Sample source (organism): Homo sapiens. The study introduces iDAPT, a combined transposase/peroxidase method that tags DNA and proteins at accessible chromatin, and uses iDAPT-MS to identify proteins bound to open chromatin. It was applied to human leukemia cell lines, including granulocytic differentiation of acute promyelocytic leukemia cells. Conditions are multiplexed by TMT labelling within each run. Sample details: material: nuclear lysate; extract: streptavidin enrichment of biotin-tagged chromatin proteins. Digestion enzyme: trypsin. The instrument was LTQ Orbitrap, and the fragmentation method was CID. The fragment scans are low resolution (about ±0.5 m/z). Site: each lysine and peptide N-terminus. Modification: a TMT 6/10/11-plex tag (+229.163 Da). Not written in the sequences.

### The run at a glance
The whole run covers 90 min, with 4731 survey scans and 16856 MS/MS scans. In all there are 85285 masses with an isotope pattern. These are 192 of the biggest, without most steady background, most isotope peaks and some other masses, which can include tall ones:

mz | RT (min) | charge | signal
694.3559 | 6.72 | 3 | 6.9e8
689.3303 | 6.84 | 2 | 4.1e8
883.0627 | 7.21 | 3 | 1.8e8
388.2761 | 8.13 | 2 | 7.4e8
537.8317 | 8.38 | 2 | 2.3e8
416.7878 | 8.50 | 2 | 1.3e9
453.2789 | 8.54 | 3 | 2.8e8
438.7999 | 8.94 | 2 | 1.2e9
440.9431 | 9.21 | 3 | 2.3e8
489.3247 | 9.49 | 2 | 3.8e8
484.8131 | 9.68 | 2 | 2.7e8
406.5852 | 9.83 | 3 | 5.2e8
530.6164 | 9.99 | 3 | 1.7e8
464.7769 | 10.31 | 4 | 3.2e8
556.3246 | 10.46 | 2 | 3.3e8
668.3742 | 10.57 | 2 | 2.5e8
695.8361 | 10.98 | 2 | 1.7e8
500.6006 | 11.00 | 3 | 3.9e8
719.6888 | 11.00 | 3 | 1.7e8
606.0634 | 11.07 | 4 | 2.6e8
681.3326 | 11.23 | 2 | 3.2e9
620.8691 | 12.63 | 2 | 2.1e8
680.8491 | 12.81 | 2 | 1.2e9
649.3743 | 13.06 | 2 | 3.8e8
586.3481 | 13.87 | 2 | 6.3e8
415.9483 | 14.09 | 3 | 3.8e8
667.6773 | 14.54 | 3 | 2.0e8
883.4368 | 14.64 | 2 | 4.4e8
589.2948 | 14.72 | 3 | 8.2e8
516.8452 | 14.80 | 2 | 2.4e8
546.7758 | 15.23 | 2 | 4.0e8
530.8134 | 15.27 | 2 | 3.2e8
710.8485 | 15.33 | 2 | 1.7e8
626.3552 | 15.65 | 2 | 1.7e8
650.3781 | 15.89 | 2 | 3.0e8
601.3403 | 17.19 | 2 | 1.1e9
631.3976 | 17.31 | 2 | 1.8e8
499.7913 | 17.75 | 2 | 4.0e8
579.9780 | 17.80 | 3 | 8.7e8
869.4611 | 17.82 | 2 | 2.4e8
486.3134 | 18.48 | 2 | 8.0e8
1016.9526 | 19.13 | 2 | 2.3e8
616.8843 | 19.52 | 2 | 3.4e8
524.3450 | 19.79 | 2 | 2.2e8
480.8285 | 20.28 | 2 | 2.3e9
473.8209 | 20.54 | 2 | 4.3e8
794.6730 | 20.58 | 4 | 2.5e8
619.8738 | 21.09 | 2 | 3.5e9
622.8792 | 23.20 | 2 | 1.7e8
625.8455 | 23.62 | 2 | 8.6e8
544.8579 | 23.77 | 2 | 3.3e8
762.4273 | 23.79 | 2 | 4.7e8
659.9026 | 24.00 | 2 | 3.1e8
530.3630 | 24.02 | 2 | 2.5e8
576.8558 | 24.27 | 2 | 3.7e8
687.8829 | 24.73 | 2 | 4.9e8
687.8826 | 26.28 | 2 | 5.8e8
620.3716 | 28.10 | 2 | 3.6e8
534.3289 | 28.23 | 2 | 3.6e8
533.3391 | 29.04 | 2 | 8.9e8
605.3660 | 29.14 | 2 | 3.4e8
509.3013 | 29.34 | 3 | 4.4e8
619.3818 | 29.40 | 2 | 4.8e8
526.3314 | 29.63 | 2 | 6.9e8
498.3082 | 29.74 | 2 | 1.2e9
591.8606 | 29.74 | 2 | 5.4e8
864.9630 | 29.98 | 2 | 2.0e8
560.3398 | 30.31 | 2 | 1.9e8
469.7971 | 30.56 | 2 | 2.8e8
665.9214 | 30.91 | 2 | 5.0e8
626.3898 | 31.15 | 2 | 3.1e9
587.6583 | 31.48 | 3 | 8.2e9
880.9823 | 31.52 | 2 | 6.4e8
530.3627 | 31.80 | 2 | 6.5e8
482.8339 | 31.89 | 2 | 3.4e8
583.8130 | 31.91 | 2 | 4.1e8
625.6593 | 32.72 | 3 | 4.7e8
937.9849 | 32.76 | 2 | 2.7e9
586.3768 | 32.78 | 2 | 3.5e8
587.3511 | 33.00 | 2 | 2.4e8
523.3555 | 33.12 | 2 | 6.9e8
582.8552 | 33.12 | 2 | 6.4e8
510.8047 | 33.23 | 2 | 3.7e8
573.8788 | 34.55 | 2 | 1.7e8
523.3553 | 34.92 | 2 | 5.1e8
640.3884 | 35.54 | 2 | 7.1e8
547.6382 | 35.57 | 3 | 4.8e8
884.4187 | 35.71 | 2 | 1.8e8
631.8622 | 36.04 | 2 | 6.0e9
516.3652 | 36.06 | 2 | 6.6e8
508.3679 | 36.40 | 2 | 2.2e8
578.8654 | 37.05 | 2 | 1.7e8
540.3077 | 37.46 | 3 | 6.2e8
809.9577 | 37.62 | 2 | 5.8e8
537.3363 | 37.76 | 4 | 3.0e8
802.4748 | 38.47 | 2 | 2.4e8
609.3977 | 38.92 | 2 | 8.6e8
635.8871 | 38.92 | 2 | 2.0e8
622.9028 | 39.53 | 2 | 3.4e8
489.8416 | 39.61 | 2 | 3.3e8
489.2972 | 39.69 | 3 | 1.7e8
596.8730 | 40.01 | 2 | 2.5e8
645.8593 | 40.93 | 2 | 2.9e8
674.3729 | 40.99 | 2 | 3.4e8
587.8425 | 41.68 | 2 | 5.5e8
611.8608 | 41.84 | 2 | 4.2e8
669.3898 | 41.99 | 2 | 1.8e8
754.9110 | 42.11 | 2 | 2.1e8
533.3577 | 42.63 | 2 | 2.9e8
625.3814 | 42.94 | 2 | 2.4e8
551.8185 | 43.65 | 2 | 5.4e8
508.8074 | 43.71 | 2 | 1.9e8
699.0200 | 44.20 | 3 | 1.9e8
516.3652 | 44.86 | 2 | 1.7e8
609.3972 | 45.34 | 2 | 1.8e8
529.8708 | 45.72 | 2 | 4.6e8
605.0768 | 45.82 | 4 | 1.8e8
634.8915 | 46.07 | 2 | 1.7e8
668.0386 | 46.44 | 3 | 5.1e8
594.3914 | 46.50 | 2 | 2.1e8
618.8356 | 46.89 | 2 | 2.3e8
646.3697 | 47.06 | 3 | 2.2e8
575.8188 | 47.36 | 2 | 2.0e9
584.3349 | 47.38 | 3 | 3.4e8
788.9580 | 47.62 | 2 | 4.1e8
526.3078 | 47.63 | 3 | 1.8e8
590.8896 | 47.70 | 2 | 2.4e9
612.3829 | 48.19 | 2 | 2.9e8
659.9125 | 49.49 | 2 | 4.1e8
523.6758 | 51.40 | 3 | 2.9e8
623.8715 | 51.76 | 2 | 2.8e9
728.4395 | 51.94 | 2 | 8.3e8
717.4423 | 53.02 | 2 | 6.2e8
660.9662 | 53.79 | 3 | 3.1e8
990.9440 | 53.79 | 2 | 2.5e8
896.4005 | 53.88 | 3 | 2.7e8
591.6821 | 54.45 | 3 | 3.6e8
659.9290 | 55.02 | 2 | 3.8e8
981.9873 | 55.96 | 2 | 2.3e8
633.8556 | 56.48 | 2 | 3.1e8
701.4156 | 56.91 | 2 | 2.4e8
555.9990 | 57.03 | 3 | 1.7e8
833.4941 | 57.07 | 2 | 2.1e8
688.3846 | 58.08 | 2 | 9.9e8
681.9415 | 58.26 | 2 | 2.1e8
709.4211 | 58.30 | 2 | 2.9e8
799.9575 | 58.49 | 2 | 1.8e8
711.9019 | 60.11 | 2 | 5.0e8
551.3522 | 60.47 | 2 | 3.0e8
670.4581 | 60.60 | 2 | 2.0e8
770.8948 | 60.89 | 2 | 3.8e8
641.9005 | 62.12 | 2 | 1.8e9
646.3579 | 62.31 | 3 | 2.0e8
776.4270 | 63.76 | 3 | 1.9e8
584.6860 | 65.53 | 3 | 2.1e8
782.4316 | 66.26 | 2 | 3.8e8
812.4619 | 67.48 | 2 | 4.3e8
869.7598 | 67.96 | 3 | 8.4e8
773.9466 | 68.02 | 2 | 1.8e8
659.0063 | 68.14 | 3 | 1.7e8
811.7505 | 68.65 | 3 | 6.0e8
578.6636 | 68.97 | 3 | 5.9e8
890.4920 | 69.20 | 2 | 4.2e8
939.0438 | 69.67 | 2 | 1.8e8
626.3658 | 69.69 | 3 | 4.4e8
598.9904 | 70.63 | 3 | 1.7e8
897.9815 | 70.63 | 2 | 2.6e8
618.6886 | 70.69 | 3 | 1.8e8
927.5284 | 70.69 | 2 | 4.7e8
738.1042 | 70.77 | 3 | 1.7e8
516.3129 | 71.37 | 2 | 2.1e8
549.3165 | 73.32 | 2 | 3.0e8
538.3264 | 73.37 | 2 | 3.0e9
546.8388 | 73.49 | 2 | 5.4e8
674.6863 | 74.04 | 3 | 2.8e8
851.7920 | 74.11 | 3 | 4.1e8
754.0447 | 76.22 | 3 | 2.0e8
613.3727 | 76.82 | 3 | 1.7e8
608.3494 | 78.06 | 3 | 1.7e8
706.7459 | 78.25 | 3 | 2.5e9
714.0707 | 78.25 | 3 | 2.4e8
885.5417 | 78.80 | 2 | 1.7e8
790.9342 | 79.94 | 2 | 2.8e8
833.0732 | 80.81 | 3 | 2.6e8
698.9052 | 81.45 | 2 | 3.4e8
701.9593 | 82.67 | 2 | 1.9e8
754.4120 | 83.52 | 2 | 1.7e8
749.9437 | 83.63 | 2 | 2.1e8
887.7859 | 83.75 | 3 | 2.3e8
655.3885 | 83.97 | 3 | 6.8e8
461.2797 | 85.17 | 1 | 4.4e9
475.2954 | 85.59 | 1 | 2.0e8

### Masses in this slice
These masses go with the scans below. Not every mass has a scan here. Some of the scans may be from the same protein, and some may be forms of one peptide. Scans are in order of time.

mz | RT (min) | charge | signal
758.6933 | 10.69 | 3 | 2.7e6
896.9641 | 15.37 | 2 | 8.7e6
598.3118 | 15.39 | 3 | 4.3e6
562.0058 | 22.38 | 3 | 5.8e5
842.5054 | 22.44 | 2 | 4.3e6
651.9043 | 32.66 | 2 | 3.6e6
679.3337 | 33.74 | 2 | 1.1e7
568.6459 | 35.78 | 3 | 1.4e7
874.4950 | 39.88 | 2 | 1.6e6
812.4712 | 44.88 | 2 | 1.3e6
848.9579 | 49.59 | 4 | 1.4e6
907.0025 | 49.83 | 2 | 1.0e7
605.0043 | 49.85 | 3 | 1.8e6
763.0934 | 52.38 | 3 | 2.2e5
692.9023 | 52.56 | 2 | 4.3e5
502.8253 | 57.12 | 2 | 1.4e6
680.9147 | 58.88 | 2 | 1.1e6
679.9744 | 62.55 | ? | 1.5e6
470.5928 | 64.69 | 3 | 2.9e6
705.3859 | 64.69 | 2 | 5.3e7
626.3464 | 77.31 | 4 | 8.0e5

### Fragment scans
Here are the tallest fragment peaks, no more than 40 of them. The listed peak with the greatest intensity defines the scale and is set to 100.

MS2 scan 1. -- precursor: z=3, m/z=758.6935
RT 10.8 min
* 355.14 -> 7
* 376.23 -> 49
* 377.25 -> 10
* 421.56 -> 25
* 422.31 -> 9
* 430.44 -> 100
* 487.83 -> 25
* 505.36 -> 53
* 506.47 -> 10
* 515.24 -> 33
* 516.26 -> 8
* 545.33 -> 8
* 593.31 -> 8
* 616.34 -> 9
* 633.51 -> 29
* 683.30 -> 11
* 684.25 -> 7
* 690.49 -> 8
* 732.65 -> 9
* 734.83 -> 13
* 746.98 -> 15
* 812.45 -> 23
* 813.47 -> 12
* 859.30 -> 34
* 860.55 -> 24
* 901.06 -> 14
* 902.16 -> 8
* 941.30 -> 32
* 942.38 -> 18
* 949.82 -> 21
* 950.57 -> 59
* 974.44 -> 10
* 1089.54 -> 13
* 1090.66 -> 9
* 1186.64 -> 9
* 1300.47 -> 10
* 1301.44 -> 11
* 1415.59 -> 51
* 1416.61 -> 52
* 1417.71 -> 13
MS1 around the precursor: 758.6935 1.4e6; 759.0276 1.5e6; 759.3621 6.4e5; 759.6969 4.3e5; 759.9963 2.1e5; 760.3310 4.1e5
Fragment assignments:
y1+ +K: 376.23
y2+ +E: 505.36
y3+ +Q: 633.51
y5+ +PE: 859.30
y5++: 430.44
y6++ +D: 487.83
y7+ +D: 1089.54
y7++: 545.33
b3+ +PST: 515.24
b5+ +PA: 683.30
b6+ +E: 812.45
b7+ +E: 941.30
b9++ +DE: 593.31
b10+ +D: 1300.47
b11+ +D: 1415.59
b15++: 949.82
y3-NH3+: 616.34
y6+ or y15++: 974.44
y1+ isotope: 377.25
y2+ isotope: 506.47
b3+ isotope: 516.26
b6+ isotope: 813.47
b7+ isotope: 942.38
y7+ isotope: 1090.66
b11+ isotope: 1416.61
Likeliest peptide: PSTPAEEDEDDPEQEK
Confidence in the match: 0.99

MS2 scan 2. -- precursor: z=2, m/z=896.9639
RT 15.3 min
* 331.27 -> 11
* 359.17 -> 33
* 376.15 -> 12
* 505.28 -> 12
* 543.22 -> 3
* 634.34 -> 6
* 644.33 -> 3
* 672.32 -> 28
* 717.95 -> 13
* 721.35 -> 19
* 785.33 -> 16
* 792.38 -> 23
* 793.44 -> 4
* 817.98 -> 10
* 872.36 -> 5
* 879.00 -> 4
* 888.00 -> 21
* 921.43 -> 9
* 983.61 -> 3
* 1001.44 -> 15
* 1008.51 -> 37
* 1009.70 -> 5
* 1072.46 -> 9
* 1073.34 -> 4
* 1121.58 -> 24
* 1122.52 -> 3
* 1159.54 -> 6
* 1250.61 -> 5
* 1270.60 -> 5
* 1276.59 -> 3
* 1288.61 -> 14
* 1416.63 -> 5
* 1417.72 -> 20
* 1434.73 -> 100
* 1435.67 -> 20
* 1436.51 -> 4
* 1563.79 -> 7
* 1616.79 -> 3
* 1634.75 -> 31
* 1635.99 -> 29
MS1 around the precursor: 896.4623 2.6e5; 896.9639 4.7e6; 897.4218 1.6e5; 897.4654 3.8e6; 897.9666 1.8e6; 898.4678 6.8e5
Fragment assignments:
y1+ +K: 376.15
y2+ +E: 505.28
y3+ +E: 634.34
y4+ +S: 721.35
y5+ +A: 792.38
y6+ +E: 921.43
y7+ +S: 1008.51
y8+ +I: 1121.58
y9+ +E: 1250.61
y11+ +PS: 1434.73
y11++: 717.95
b1+ +E: 359.17
b3+ +PS: 543.22
b4+ +E: 672.32
b5+ +I: 785.33
b6+ +S: 872.36
b7+ +E: 1001.44
b8+ +A: 1072.46
b9+ +S: 1159.54
b10+ +E: 1288.61
y11-H2O+: 1416.63
b7-H2O+: 983.61
b10-H2O+: 1270.60
a1+: 331.27
a4+: 644.33
b11+ or y11-NH3+: 1417.72
parent-H2O++: 888.00
y5+ isotope: 793.44
y7+ isotope: 1009.70
b8+ isotope: 1073.34
y8+ isotope: 1122.52
y11+ isotope: 1435.67
Likeliest peptide: EPSEISEASEEK
Confidence in the match: 0.99

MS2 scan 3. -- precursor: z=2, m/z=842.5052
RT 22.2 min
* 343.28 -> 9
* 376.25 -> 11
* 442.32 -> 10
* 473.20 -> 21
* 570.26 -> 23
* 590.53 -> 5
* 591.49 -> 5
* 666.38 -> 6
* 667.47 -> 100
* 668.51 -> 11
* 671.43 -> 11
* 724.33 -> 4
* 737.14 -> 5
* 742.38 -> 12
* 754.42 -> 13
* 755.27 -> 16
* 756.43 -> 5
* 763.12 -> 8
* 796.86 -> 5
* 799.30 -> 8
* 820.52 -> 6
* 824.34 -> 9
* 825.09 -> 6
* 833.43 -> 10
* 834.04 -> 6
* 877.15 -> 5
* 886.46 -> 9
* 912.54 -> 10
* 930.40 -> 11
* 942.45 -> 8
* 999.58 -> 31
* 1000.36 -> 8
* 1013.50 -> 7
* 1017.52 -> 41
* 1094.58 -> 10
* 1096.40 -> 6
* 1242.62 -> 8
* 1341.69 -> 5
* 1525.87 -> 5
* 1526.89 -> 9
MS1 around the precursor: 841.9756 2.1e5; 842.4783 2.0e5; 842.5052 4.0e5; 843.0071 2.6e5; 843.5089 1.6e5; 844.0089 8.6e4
Fragment assignments:
y1+ +K: 376.25
y2+ +P: 473.20
y4+ +PP: 667.47
y5+ +S: 754.42
y7+ +TS: 942.45
y8+ +A: 1013.50
y11+ +GAT: 1242.62
y12+ +V: 1341.69
b1+ +L: 343.28
b2+ +V: 442.32
b5+ +GAT: 671.43
b6+ +A: 742.38
b8+ +TS: 930.40
b9+ +S: 1017.52
y6-NH3+: 824.34
b6-H2O+: 724.33
b8-H2O+: 912.54
b9-H2O+: 999.58
y3+ or b4+: 570.26
parent-H2O++: 833.43
y4+ isotope: 668.51
Likeliest peptide: LVGATATSSPPPK
Confidence in the match: 0.99

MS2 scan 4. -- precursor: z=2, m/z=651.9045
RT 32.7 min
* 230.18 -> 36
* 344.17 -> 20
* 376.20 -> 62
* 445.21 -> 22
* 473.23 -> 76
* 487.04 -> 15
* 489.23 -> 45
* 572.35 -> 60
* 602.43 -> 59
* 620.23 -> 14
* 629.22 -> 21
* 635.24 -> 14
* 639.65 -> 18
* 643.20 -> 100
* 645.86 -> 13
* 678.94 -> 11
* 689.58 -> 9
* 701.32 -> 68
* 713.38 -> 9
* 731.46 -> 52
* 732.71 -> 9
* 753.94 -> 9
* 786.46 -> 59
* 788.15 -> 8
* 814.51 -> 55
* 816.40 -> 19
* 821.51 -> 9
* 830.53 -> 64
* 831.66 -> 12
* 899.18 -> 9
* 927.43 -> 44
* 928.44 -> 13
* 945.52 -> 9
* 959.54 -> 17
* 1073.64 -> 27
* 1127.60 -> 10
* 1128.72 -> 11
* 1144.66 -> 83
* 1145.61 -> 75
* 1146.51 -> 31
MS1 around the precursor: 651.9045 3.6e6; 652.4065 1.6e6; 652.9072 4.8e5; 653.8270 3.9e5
Fragment assignments:
y1+ +K: 376.20
y2+ +L: 489.23
y3+ +L: 602.43
y4+ +E: 731.46
y5+ +V: 830.53
y6+ +E: 959.54
b1+ +N: 344.17
b2+ +E: 473.23
b3+ +V: 572.35
b4+ +E: 701.32
b5+ +L: 814.51
b6+ +L: 927.43
y4-H2O+: 713.38
a2+: 445.21
parent-H2O++: 643.20
y5+ isotope: 831.66
b6+ isotope: 928.44
Likeliest peptide: NEVELLK
Confidence in the match: 0.99

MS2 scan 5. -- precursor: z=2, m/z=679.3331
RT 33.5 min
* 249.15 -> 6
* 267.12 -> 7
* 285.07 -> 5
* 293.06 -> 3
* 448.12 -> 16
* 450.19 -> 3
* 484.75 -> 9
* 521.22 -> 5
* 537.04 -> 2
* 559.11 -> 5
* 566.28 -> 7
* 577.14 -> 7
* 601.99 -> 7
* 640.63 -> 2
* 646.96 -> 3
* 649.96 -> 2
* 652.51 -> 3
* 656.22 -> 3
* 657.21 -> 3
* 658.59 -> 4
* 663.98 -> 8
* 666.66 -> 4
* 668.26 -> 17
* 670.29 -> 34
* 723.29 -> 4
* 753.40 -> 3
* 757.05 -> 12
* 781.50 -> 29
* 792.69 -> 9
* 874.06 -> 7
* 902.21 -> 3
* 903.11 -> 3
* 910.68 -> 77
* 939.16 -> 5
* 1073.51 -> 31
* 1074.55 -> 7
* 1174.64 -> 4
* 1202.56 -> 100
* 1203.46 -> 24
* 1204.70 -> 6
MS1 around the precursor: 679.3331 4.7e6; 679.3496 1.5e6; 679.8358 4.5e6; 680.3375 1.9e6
Fragment assignments:
y2+ +EH: 285.07
y3+ +Y: 448.12
y4+ +E: 577.14
b2+ +GY: 450.19
b3+ +A: 521.22
b4+ +F: 668.26
b5+ +I: 781.50
b7+ +EY: 1073.51
b8+ +E: 1202.56
y2-H2O+: 267.12
y4-H2O+: 559.11
a5+: 753.40
a8+: 1174.64
parent-H2O++: 670.29
b7+ isotope: 1074.55
b8+ isotope: 1203.46
Likeliest peptide: GYAFIEYEH
Confidence in the match: 0.99

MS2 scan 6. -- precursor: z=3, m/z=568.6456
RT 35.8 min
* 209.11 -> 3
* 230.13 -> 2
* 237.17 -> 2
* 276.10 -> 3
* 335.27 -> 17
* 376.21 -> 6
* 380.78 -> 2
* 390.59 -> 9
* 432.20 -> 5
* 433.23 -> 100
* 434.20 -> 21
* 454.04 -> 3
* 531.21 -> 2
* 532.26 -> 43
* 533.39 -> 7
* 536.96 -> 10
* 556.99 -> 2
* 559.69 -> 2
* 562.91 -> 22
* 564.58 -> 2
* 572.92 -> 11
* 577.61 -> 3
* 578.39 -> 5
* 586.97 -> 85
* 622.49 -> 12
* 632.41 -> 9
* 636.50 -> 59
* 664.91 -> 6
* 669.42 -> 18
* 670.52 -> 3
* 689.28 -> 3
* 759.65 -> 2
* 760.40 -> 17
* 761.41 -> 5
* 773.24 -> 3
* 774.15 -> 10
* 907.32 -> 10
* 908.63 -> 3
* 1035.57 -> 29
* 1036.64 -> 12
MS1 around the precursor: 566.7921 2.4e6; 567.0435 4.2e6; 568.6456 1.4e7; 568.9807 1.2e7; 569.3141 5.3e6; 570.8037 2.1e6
Fragment assignments:
y1+ +K: 376.21
y2+ +G: 433.23
y3+ +V: 532.26
y4+ +H: 669.42
y4++: 335.27
y8++: 536.96
b3+ +SWE: 632.41
b4+ +G: 689.28
b5+ +A: 760.40
b6+ +F: 907.32
b7+ +Q: 1035.57
b8++ +H: 586.97
b9++ +V: 636.50
b10++ +G: 664.91
parent-H2O+++: 562.91
y2+ isotope: 434.20
y3+ isotope: 533.39
y4+ isotope: 670.52
b5+ isotope: 761.41
b7+ isotope: 1036.64
Likeliest peptide: SWEGAFQHVGK
Confidence in the match: 0.99

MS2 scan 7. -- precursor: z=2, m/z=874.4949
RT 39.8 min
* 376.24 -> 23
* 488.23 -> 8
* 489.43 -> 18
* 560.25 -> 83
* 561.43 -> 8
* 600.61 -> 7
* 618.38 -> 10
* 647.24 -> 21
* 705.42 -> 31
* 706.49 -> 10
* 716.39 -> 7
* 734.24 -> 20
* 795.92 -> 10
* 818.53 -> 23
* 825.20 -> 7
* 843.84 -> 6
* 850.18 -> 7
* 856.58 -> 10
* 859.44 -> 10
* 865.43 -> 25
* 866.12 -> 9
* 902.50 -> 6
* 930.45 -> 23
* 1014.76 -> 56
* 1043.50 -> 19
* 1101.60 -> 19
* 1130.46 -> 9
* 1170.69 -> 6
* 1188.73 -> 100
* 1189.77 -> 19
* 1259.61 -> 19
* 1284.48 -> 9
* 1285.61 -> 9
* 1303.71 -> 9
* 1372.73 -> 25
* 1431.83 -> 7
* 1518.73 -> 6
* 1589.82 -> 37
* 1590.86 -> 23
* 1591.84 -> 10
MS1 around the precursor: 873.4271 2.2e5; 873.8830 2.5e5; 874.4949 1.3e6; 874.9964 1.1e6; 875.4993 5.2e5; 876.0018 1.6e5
Fragment assignments:
y1+ +K: 376.24
y2+ +L: 489.43
y3+ +E: 618.38
y4+ +S: 705.42
y5+ +L: 818.53
y7+ +PV: 1014.76
y8+ +S: 1101.60
y9+ +S: 1188.73
y10+ +D: 1303.71
y11+ +Q: 1431.83
b3+ +SQD: 560.25
b4+ +S: 647.24
b5+ +S: 734.24
b7+ +PV: 930.45
b8+ +L: 1043.50
b9+ +S: 1130.46
b10+ +E: 1259.61
b11+ +L: 1372.73
y9-H2O+: 1170.69
y10-H2O+: 1285.61
a7+: 902.50
parent-H2O++: 865.43
b3+ isotope: 561.43
y4+ isotope: 706.49
y9+ isotope: 1189.77
Likeliest peptide: SQDSSPVLSELK
Confidence in the match: 0.99

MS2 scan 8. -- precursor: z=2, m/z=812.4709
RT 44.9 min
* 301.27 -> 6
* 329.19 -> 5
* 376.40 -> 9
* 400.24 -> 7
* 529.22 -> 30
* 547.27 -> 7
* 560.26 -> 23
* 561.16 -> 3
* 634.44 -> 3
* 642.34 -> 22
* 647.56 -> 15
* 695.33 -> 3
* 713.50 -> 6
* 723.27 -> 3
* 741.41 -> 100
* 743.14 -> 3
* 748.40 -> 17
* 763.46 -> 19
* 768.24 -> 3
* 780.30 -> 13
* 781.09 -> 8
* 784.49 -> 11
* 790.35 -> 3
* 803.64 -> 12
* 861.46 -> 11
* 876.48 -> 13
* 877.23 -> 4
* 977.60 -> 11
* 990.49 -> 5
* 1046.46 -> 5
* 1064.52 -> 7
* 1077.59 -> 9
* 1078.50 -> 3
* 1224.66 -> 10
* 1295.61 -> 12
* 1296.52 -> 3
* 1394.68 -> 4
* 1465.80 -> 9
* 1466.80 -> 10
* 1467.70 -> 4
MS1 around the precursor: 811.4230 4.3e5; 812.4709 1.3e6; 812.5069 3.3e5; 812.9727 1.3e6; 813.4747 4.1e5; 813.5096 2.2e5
Fragment assignments:
y1+ +K: 376.40
y3+ +PS: 560.26
y4+ +S: 647.56
y5+ +T: 748.40
y6+ +I: 861.46
y7+ +E: 990.49
y8+ +S: 1077.59
y9+ +F: 1224.66
y10+ +A: 1295.61
b1+ +V: 329.19
b2+ +A: 400.24
b3+ +F: 547.27
b4+ +S: 634.44
b5+ +E: 763.46
b6+ +I: 876.48
b7+ +T: 977.60
b8+ +S: 1064.52
b3-H2O+: 529.22
b8-H2O+: 1046.46
a1+: 301.27
parent-H2O++: 803.64
y3+ isotope: 561.16
y8+ isotope: 1078.50
y10+ isotope: 1296.52
Likeliest peptide: VAFSEITSPSK
Confidence in the match: 0.99

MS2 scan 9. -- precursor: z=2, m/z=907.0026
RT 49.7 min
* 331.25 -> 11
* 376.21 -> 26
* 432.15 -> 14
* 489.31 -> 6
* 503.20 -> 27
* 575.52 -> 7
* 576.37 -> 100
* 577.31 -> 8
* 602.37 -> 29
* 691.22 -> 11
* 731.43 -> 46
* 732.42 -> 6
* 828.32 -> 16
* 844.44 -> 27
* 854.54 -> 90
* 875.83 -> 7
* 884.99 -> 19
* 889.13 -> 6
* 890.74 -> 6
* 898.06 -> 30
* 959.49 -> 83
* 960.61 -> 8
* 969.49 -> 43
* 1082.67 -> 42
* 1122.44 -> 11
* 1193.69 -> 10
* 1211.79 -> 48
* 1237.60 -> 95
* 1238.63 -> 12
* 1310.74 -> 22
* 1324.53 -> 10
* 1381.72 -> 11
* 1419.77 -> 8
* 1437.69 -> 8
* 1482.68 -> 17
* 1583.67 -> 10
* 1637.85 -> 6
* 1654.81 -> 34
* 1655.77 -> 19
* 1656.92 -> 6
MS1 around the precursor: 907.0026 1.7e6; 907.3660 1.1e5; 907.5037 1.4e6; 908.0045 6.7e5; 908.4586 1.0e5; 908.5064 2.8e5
Fragment assignments:
y1+ +K: 376.21
y2+ +L: 489.31
y3+ +S: 576.37
y5+ +YD: 854.54
y6+ +D: 969.49
y7+ +I: 1082.67
y8+ +E: 1211.79
y9+ +V: 1310.74
y10+ +A: 1381.72
y11+ +T: 1482.68
b1+ +T: 331.25
b2+ +T: 432.15
b3+ +A: 503.20
b4+ +V: 602.37
b5+ +E: 731.43
b6+ +I: 844.44
b7+ +D: 959.49
b8+ +Y: 1122.44
b9+ +D: 1237.60
b10+ +S: 1324.53
b11+ +L: 1437.69
y8-H2O+: 1193.69
b11-H2O+: 1419.77
y10++ or y4+: 691.22
parent-H2O++: 898.06
y3+ isotope: 577.31
b5+ isotope: 732.42
b7+ isotope: 960.61
b9+ isotope: 1238.63
Likeliest peptide: TTAVEIDYDSLK
Confidence in the match: 0.99

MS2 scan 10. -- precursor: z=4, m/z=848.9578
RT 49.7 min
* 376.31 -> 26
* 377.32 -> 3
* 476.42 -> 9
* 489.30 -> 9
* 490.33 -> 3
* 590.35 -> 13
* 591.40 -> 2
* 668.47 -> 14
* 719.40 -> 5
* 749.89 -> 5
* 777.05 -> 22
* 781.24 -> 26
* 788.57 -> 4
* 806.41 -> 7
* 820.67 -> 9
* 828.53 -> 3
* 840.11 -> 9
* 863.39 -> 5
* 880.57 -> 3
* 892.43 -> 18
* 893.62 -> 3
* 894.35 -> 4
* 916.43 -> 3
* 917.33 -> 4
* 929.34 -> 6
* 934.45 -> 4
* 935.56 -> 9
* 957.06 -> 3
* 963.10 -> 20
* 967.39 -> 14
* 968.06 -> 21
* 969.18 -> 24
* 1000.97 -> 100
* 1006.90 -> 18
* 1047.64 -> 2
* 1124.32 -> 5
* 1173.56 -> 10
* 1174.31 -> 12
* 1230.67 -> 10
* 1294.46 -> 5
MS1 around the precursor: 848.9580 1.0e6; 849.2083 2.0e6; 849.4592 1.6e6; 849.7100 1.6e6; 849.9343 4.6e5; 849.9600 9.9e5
Fragment assignments:
y1+ +K: 376.31
y2+ +L: 489.30
y3+ +T: 590.35
y4+ +E: 719.40
y5+ +S: 806.41
y6+ +Q: 934.45
y7+ +L: 1047.64
b7++: 476.42
b11++: 668.47
b13++ +PQ: 781.24
b16++ +PEM(ox): 967.39
b19++ +PDT: 1124.32
y5-H2O+: 788.57
b17-H2O++: 1006.90
b20++ or y19++: 1173.56
y1+ isotope: 377.32
y2+ isotope: 490.33
y3+ isotope: 591.40
Likeliest peptide: VVAAPQRPGTEPQPEM(ox)PDTVLQSETLK
Confidence in the match: 0.98

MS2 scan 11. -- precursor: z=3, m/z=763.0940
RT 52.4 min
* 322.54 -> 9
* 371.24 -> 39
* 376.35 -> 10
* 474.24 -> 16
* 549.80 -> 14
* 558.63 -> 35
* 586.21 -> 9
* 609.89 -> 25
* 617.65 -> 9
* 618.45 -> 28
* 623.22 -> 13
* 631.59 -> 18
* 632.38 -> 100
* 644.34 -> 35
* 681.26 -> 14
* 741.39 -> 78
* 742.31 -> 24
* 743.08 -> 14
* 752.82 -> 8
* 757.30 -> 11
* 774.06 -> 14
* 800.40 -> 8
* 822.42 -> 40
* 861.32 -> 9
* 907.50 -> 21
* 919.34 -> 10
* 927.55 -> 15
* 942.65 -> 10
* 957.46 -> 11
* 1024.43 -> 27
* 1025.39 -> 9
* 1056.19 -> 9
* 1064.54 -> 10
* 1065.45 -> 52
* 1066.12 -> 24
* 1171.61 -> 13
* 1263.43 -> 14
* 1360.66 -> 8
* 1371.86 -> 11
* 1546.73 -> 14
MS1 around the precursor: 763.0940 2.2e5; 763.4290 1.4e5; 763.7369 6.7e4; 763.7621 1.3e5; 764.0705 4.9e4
Fragment assignments:
y1+ +K: 376.35
y4+ +PGN: 644.34
y5+ +P: 741.39
y5++: 371.24
y6+ +W: 927.55
y7+ +P: 1024.43
y8+ +F: 1171.61
y8++: 586.21
y12++: 907.50
b2+ +ED: 474.24
b6++: 558.63
b7++ +F: 632.38
b8+ +P: 1360.66
b8++: 681.26
b9+ +W: 1546.73
b9++: 774.06
b10++ +P: 822.42
b7-H2O++: 623.22
parent-H2O+++: 757.30
y5+ isotope: 742.31
y7+ isotope: 1025.39
Likeliest peptide: EDSKPTFPWPPGNK
Confidence in the match: 0.99

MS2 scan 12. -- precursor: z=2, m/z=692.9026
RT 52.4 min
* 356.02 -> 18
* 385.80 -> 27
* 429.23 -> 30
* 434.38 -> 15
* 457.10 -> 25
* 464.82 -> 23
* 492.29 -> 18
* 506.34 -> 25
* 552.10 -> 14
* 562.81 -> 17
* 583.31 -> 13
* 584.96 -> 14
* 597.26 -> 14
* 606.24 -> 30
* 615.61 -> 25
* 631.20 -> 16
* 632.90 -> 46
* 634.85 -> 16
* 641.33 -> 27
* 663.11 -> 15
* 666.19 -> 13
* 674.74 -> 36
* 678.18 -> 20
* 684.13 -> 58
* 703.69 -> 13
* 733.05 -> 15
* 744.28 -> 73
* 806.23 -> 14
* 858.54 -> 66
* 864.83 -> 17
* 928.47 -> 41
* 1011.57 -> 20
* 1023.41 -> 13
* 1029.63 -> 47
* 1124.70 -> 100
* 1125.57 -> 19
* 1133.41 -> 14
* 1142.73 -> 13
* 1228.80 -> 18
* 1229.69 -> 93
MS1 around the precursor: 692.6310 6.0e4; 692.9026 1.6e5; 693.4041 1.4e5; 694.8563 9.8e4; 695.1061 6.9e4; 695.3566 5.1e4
Fragment assignments:
y3+ +LSH: 356.02
y4+ +T: 457.10
y6+ +LA: 641.33
y10++: 492.29
b5+: 631.20
b6+ +I: 744.28
b8+ +LA: 928.47
b9+ +T: 1029.63
b10+ +L: 1142.73
b11+ +S: 1229.69
b9-H2O+: 1011.57
b10-H2O+: 1124.70
parent-H2O++: 684.13
b10-H2O+ isotope: 1125.57
Likeliest peptide: ATTAGILATLSH
Confidence in the match: 0.99

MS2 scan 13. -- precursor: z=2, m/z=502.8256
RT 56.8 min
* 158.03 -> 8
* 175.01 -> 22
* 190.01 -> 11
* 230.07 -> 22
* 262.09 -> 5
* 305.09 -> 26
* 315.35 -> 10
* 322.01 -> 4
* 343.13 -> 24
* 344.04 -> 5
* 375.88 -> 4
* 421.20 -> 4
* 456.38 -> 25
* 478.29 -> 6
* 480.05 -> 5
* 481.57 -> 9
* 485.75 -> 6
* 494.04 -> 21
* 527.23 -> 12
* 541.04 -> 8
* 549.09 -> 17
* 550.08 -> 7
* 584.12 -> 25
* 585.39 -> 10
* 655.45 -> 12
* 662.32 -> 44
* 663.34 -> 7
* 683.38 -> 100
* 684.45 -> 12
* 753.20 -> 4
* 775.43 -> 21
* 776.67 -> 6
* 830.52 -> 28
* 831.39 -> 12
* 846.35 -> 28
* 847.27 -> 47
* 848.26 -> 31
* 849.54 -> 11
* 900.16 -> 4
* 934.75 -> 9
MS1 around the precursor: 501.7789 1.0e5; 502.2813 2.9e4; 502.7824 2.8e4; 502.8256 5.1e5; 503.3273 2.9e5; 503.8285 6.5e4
Fragment assignments:
y1+ +R: 175.01
y2+ +F: 322.01
y3+ +V: 421.20
y4+ +G: 478.29
y5+ +A: 549.09
y6+ +L: 662.32
b1+ +L: 343.13
b2+ +L: 456.38
b3+ +A: 527.23
b5+ +GV: 683.38
b6+ +F: 830.52
y1-NH3+: 158.03
y2-NH3+: 305.09
parent-H2O++: 494.04
y5+ isotope: 550.08
y6+ isotope: 663.34
b5+ isotope: 684.45
b6+ isotope: 831.39
Likeliest peptide: LLAGVFR
Confidence in the match: 0.99

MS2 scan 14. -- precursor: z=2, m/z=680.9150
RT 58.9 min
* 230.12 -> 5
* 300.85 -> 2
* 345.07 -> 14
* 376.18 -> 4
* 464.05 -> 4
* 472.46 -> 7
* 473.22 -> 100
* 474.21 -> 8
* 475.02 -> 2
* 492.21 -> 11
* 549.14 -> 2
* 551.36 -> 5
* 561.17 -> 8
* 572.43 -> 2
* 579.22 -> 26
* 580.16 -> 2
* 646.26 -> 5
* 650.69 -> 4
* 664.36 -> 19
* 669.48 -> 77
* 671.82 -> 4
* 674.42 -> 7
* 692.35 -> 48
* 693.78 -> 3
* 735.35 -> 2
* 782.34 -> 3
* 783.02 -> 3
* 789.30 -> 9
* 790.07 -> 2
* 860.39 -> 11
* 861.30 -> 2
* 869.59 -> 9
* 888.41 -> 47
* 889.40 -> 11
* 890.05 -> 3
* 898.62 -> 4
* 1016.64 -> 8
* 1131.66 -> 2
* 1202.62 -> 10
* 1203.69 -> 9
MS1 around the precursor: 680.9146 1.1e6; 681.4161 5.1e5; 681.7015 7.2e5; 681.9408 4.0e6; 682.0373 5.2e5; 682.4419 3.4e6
Fragment assignments:
y1+ +K: 376.18
y2+ +P: 473.22
y3+ +V: 572.43
y4+ +P: 669.48
y5+ +L: 782.34
y6+ +S: 869.59
y7+ +F: 1016.64
b1+ +D: 345.07
b2+ +F: 492.21
b3+ +S: 579.22
b4+ +L: 692.35
b5+ +P: 789.30
b6+ +V: 888.41
b3-H2O+: 561.17
b4-H2O+: 674.42
a2+: 464.05
a3+: 551.36
a4+: 664.36
a6+: 860.39
parent-H2O++: 671.82
b3+ isotope: 580.16
b6+ isotope: 889.40
Likeliest peptide: DFSLPVPK
Confidence in the match: 0.99

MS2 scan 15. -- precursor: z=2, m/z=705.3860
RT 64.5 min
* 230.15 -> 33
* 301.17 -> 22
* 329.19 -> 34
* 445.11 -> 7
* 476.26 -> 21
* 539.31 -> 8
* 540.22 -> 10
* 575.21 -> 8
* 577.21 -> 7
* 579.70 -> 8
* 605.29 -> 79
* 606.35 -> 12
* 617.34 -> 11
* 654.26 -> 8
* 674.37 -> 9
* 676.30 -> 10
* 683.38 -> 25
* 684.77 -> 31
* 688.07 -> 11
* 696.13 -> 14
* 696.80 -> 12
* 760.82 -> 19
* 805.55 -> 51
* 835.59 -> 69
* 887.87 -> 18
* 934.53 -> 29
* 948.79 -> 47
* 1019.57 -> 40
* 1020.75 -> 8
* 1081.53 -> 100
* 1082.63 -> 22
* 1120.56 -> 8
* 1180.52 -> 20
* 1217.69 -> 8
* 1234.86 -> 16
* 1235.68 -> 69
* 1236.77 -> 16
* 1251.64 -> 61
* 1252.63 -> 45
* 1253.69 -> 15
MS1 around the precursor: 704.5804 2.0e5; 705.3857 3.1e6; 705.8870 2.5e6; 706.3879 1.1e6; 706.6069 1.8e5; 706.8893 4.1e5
Fragment assignments:
y5+: 575.21
y7+ +VM: 805.55
y8+ +E: 934.53
y9+ +F: 1081.53
b1+ +V: 329.19
b2+ +F: 476.26
b3+ +E: 605.29
b5+ +VM: 835.59
b6+ +L: 948.79
b7+ +A: 1019.57
b8+ +T: 1120.56
b9+ +D: 1235.68
y4-NH3+: 445.11
b9-H2O+: 1217.69
a1+: 301.17
a3+: 577.21
a4+: 676.30
b3+ isotope: 606.35
b7+ isotope: 1020.75
y9+ isotope: 1082.63
b9+ isotope: 1236.77
Likeliest peptide: VFEVMLATDR
Confidence in the match: 0.99

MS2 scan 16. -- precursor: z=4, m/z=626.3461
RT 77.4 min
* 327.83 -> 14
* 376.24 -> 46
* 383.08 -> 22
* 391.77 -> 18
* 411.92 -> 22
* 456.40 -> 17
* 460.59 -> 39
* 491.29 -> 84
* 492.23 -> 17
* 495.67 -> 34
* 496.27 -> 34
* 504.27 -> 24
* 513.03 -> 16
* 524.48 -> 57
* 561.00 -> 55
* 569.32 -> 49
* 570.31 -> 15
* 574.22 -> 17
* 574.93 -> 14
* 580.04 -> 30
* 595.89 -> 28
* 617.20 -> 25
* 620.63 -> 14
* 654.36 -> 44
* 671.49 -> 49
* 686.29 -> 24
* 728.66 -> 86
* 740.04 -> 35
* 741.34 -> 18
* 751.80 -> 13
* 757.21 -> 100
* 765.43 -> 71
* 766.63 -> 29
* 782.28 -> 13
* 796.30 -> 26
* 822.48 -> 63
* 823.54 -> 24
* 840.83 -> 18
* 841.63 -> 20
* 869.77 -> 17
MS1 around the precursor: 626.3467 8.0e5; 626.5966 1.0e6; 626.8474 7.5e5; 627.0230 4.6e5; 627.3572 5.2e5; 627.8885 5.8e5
Fragment assignments:
y1+ +K: 376.24
y2+ +D: 491.29
y3+ +Y: 654.36
y3++: 327.83
y4+ +Q: 782.28
y4++: 391.77
y10++: 728.66
y11++ +G: 757.21
y13++ +PA: 840.83
b3+ +LIL: 569.32
b5+ +PV: 765.43
b6+ +G: 822.48
b9++ +PAG: 524.48
b13++: 740.04
b14++ +L: 796.30
y5++ or b2+: 456.40
y2+ isotope: 492.23
b3+ isotope: 570.31
b5+ isotope: 766.63
b6+ isotope: 823.54
Likeliest peptide: LILPVGPAGGN(deam)QMLEQYDK
Confidence in the match: 0.75
Alternatives: LILPVGPAGGNQ(deam)MLEQYDK (prob. 0.15)

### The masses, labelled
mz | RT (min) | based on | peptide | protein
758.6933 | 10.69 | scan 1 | PSTPAEEDEDDPEQEK | SETD1A
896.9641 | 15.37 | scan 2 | EPSEISEASEEK | SETD1A
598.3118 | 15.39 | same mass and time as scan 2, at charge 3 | EPSEISEASEEK | SETD1A
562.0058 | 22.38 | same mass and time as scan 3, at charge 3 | LVGATATSSPPPK | FYTTD1
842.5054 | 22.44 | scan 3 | LVGATATSSPPPK | FYTTD1
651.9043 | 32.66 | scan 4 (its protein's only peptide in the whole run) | NEVELLK | ENOX2 (or a close relative) (rests on one peptide)
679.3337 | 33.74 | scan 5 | GYAFIEYEH | SNRNP70
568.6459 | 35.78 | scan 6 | SWEGAFQHVGK | EEF1G
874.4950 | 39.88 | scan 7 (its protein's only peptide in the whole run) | SQDSSPVLSELK | NEK2 (rests on one peptide)
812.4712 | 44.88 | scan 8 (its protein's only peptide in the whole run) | VAFSEITSPSK | ORC1 (rests on one peptide)
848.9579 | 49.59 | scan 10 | VVAAPQRPGTEPQPEM(ox)PDTVLQSETLK | LETM1
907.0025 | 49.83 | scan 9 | TTAVEIDYDSLK | FYB1
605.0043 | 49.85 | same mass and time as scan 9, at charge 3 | TTAVEIDYDSLK | FYB1
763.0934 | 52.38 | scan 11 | EDSKPTFPWPPGNK | FYB1
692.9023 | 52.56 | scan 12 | ATTAGILATLSH | CERT1
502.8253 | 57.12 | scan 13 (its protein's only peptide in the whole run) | LLAGVFR | COPG1 (rests on one peptide)
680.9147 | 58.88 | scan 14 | DFSLPVPK | SETD1A
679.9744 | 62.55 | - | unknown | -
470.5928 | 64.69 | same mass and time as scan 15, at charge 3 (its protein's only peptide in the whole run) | VFEVMLATDR | PCMT1 (rests on one peptide)
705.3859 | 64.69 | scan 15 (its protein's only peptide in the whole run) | VFEVMLATDR | PCMT1 (rests on one peptide)
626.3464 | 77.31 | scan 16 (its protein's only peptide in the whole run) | LILPVGPAGGN(deam)QMLEQYDK (site uncertain) | PCMT1 (rests on one peptide)

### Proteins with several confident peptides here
- Scans 1, 2 and 14: 3 peptides of Histone-lysine N-methyltransferase SETD1A (SETD1A, O15047). These scans cover residues 73-80, 899-910 and 914-929 of its 1707 residues.
- Scans 9 and 11: 2 peptides of FYN-binding protein 1 (FYB1, O15117). These scans cover residues 123-136 and 564-575 of its 783 residues.
- Scans 15 and 16: 2 peptides of Protein-L-isoaspartate(D-aspartate) O-methyltransferase (PCMT1, P22061). These scans cover residues 28-37 and 179-197 of its 227 residues.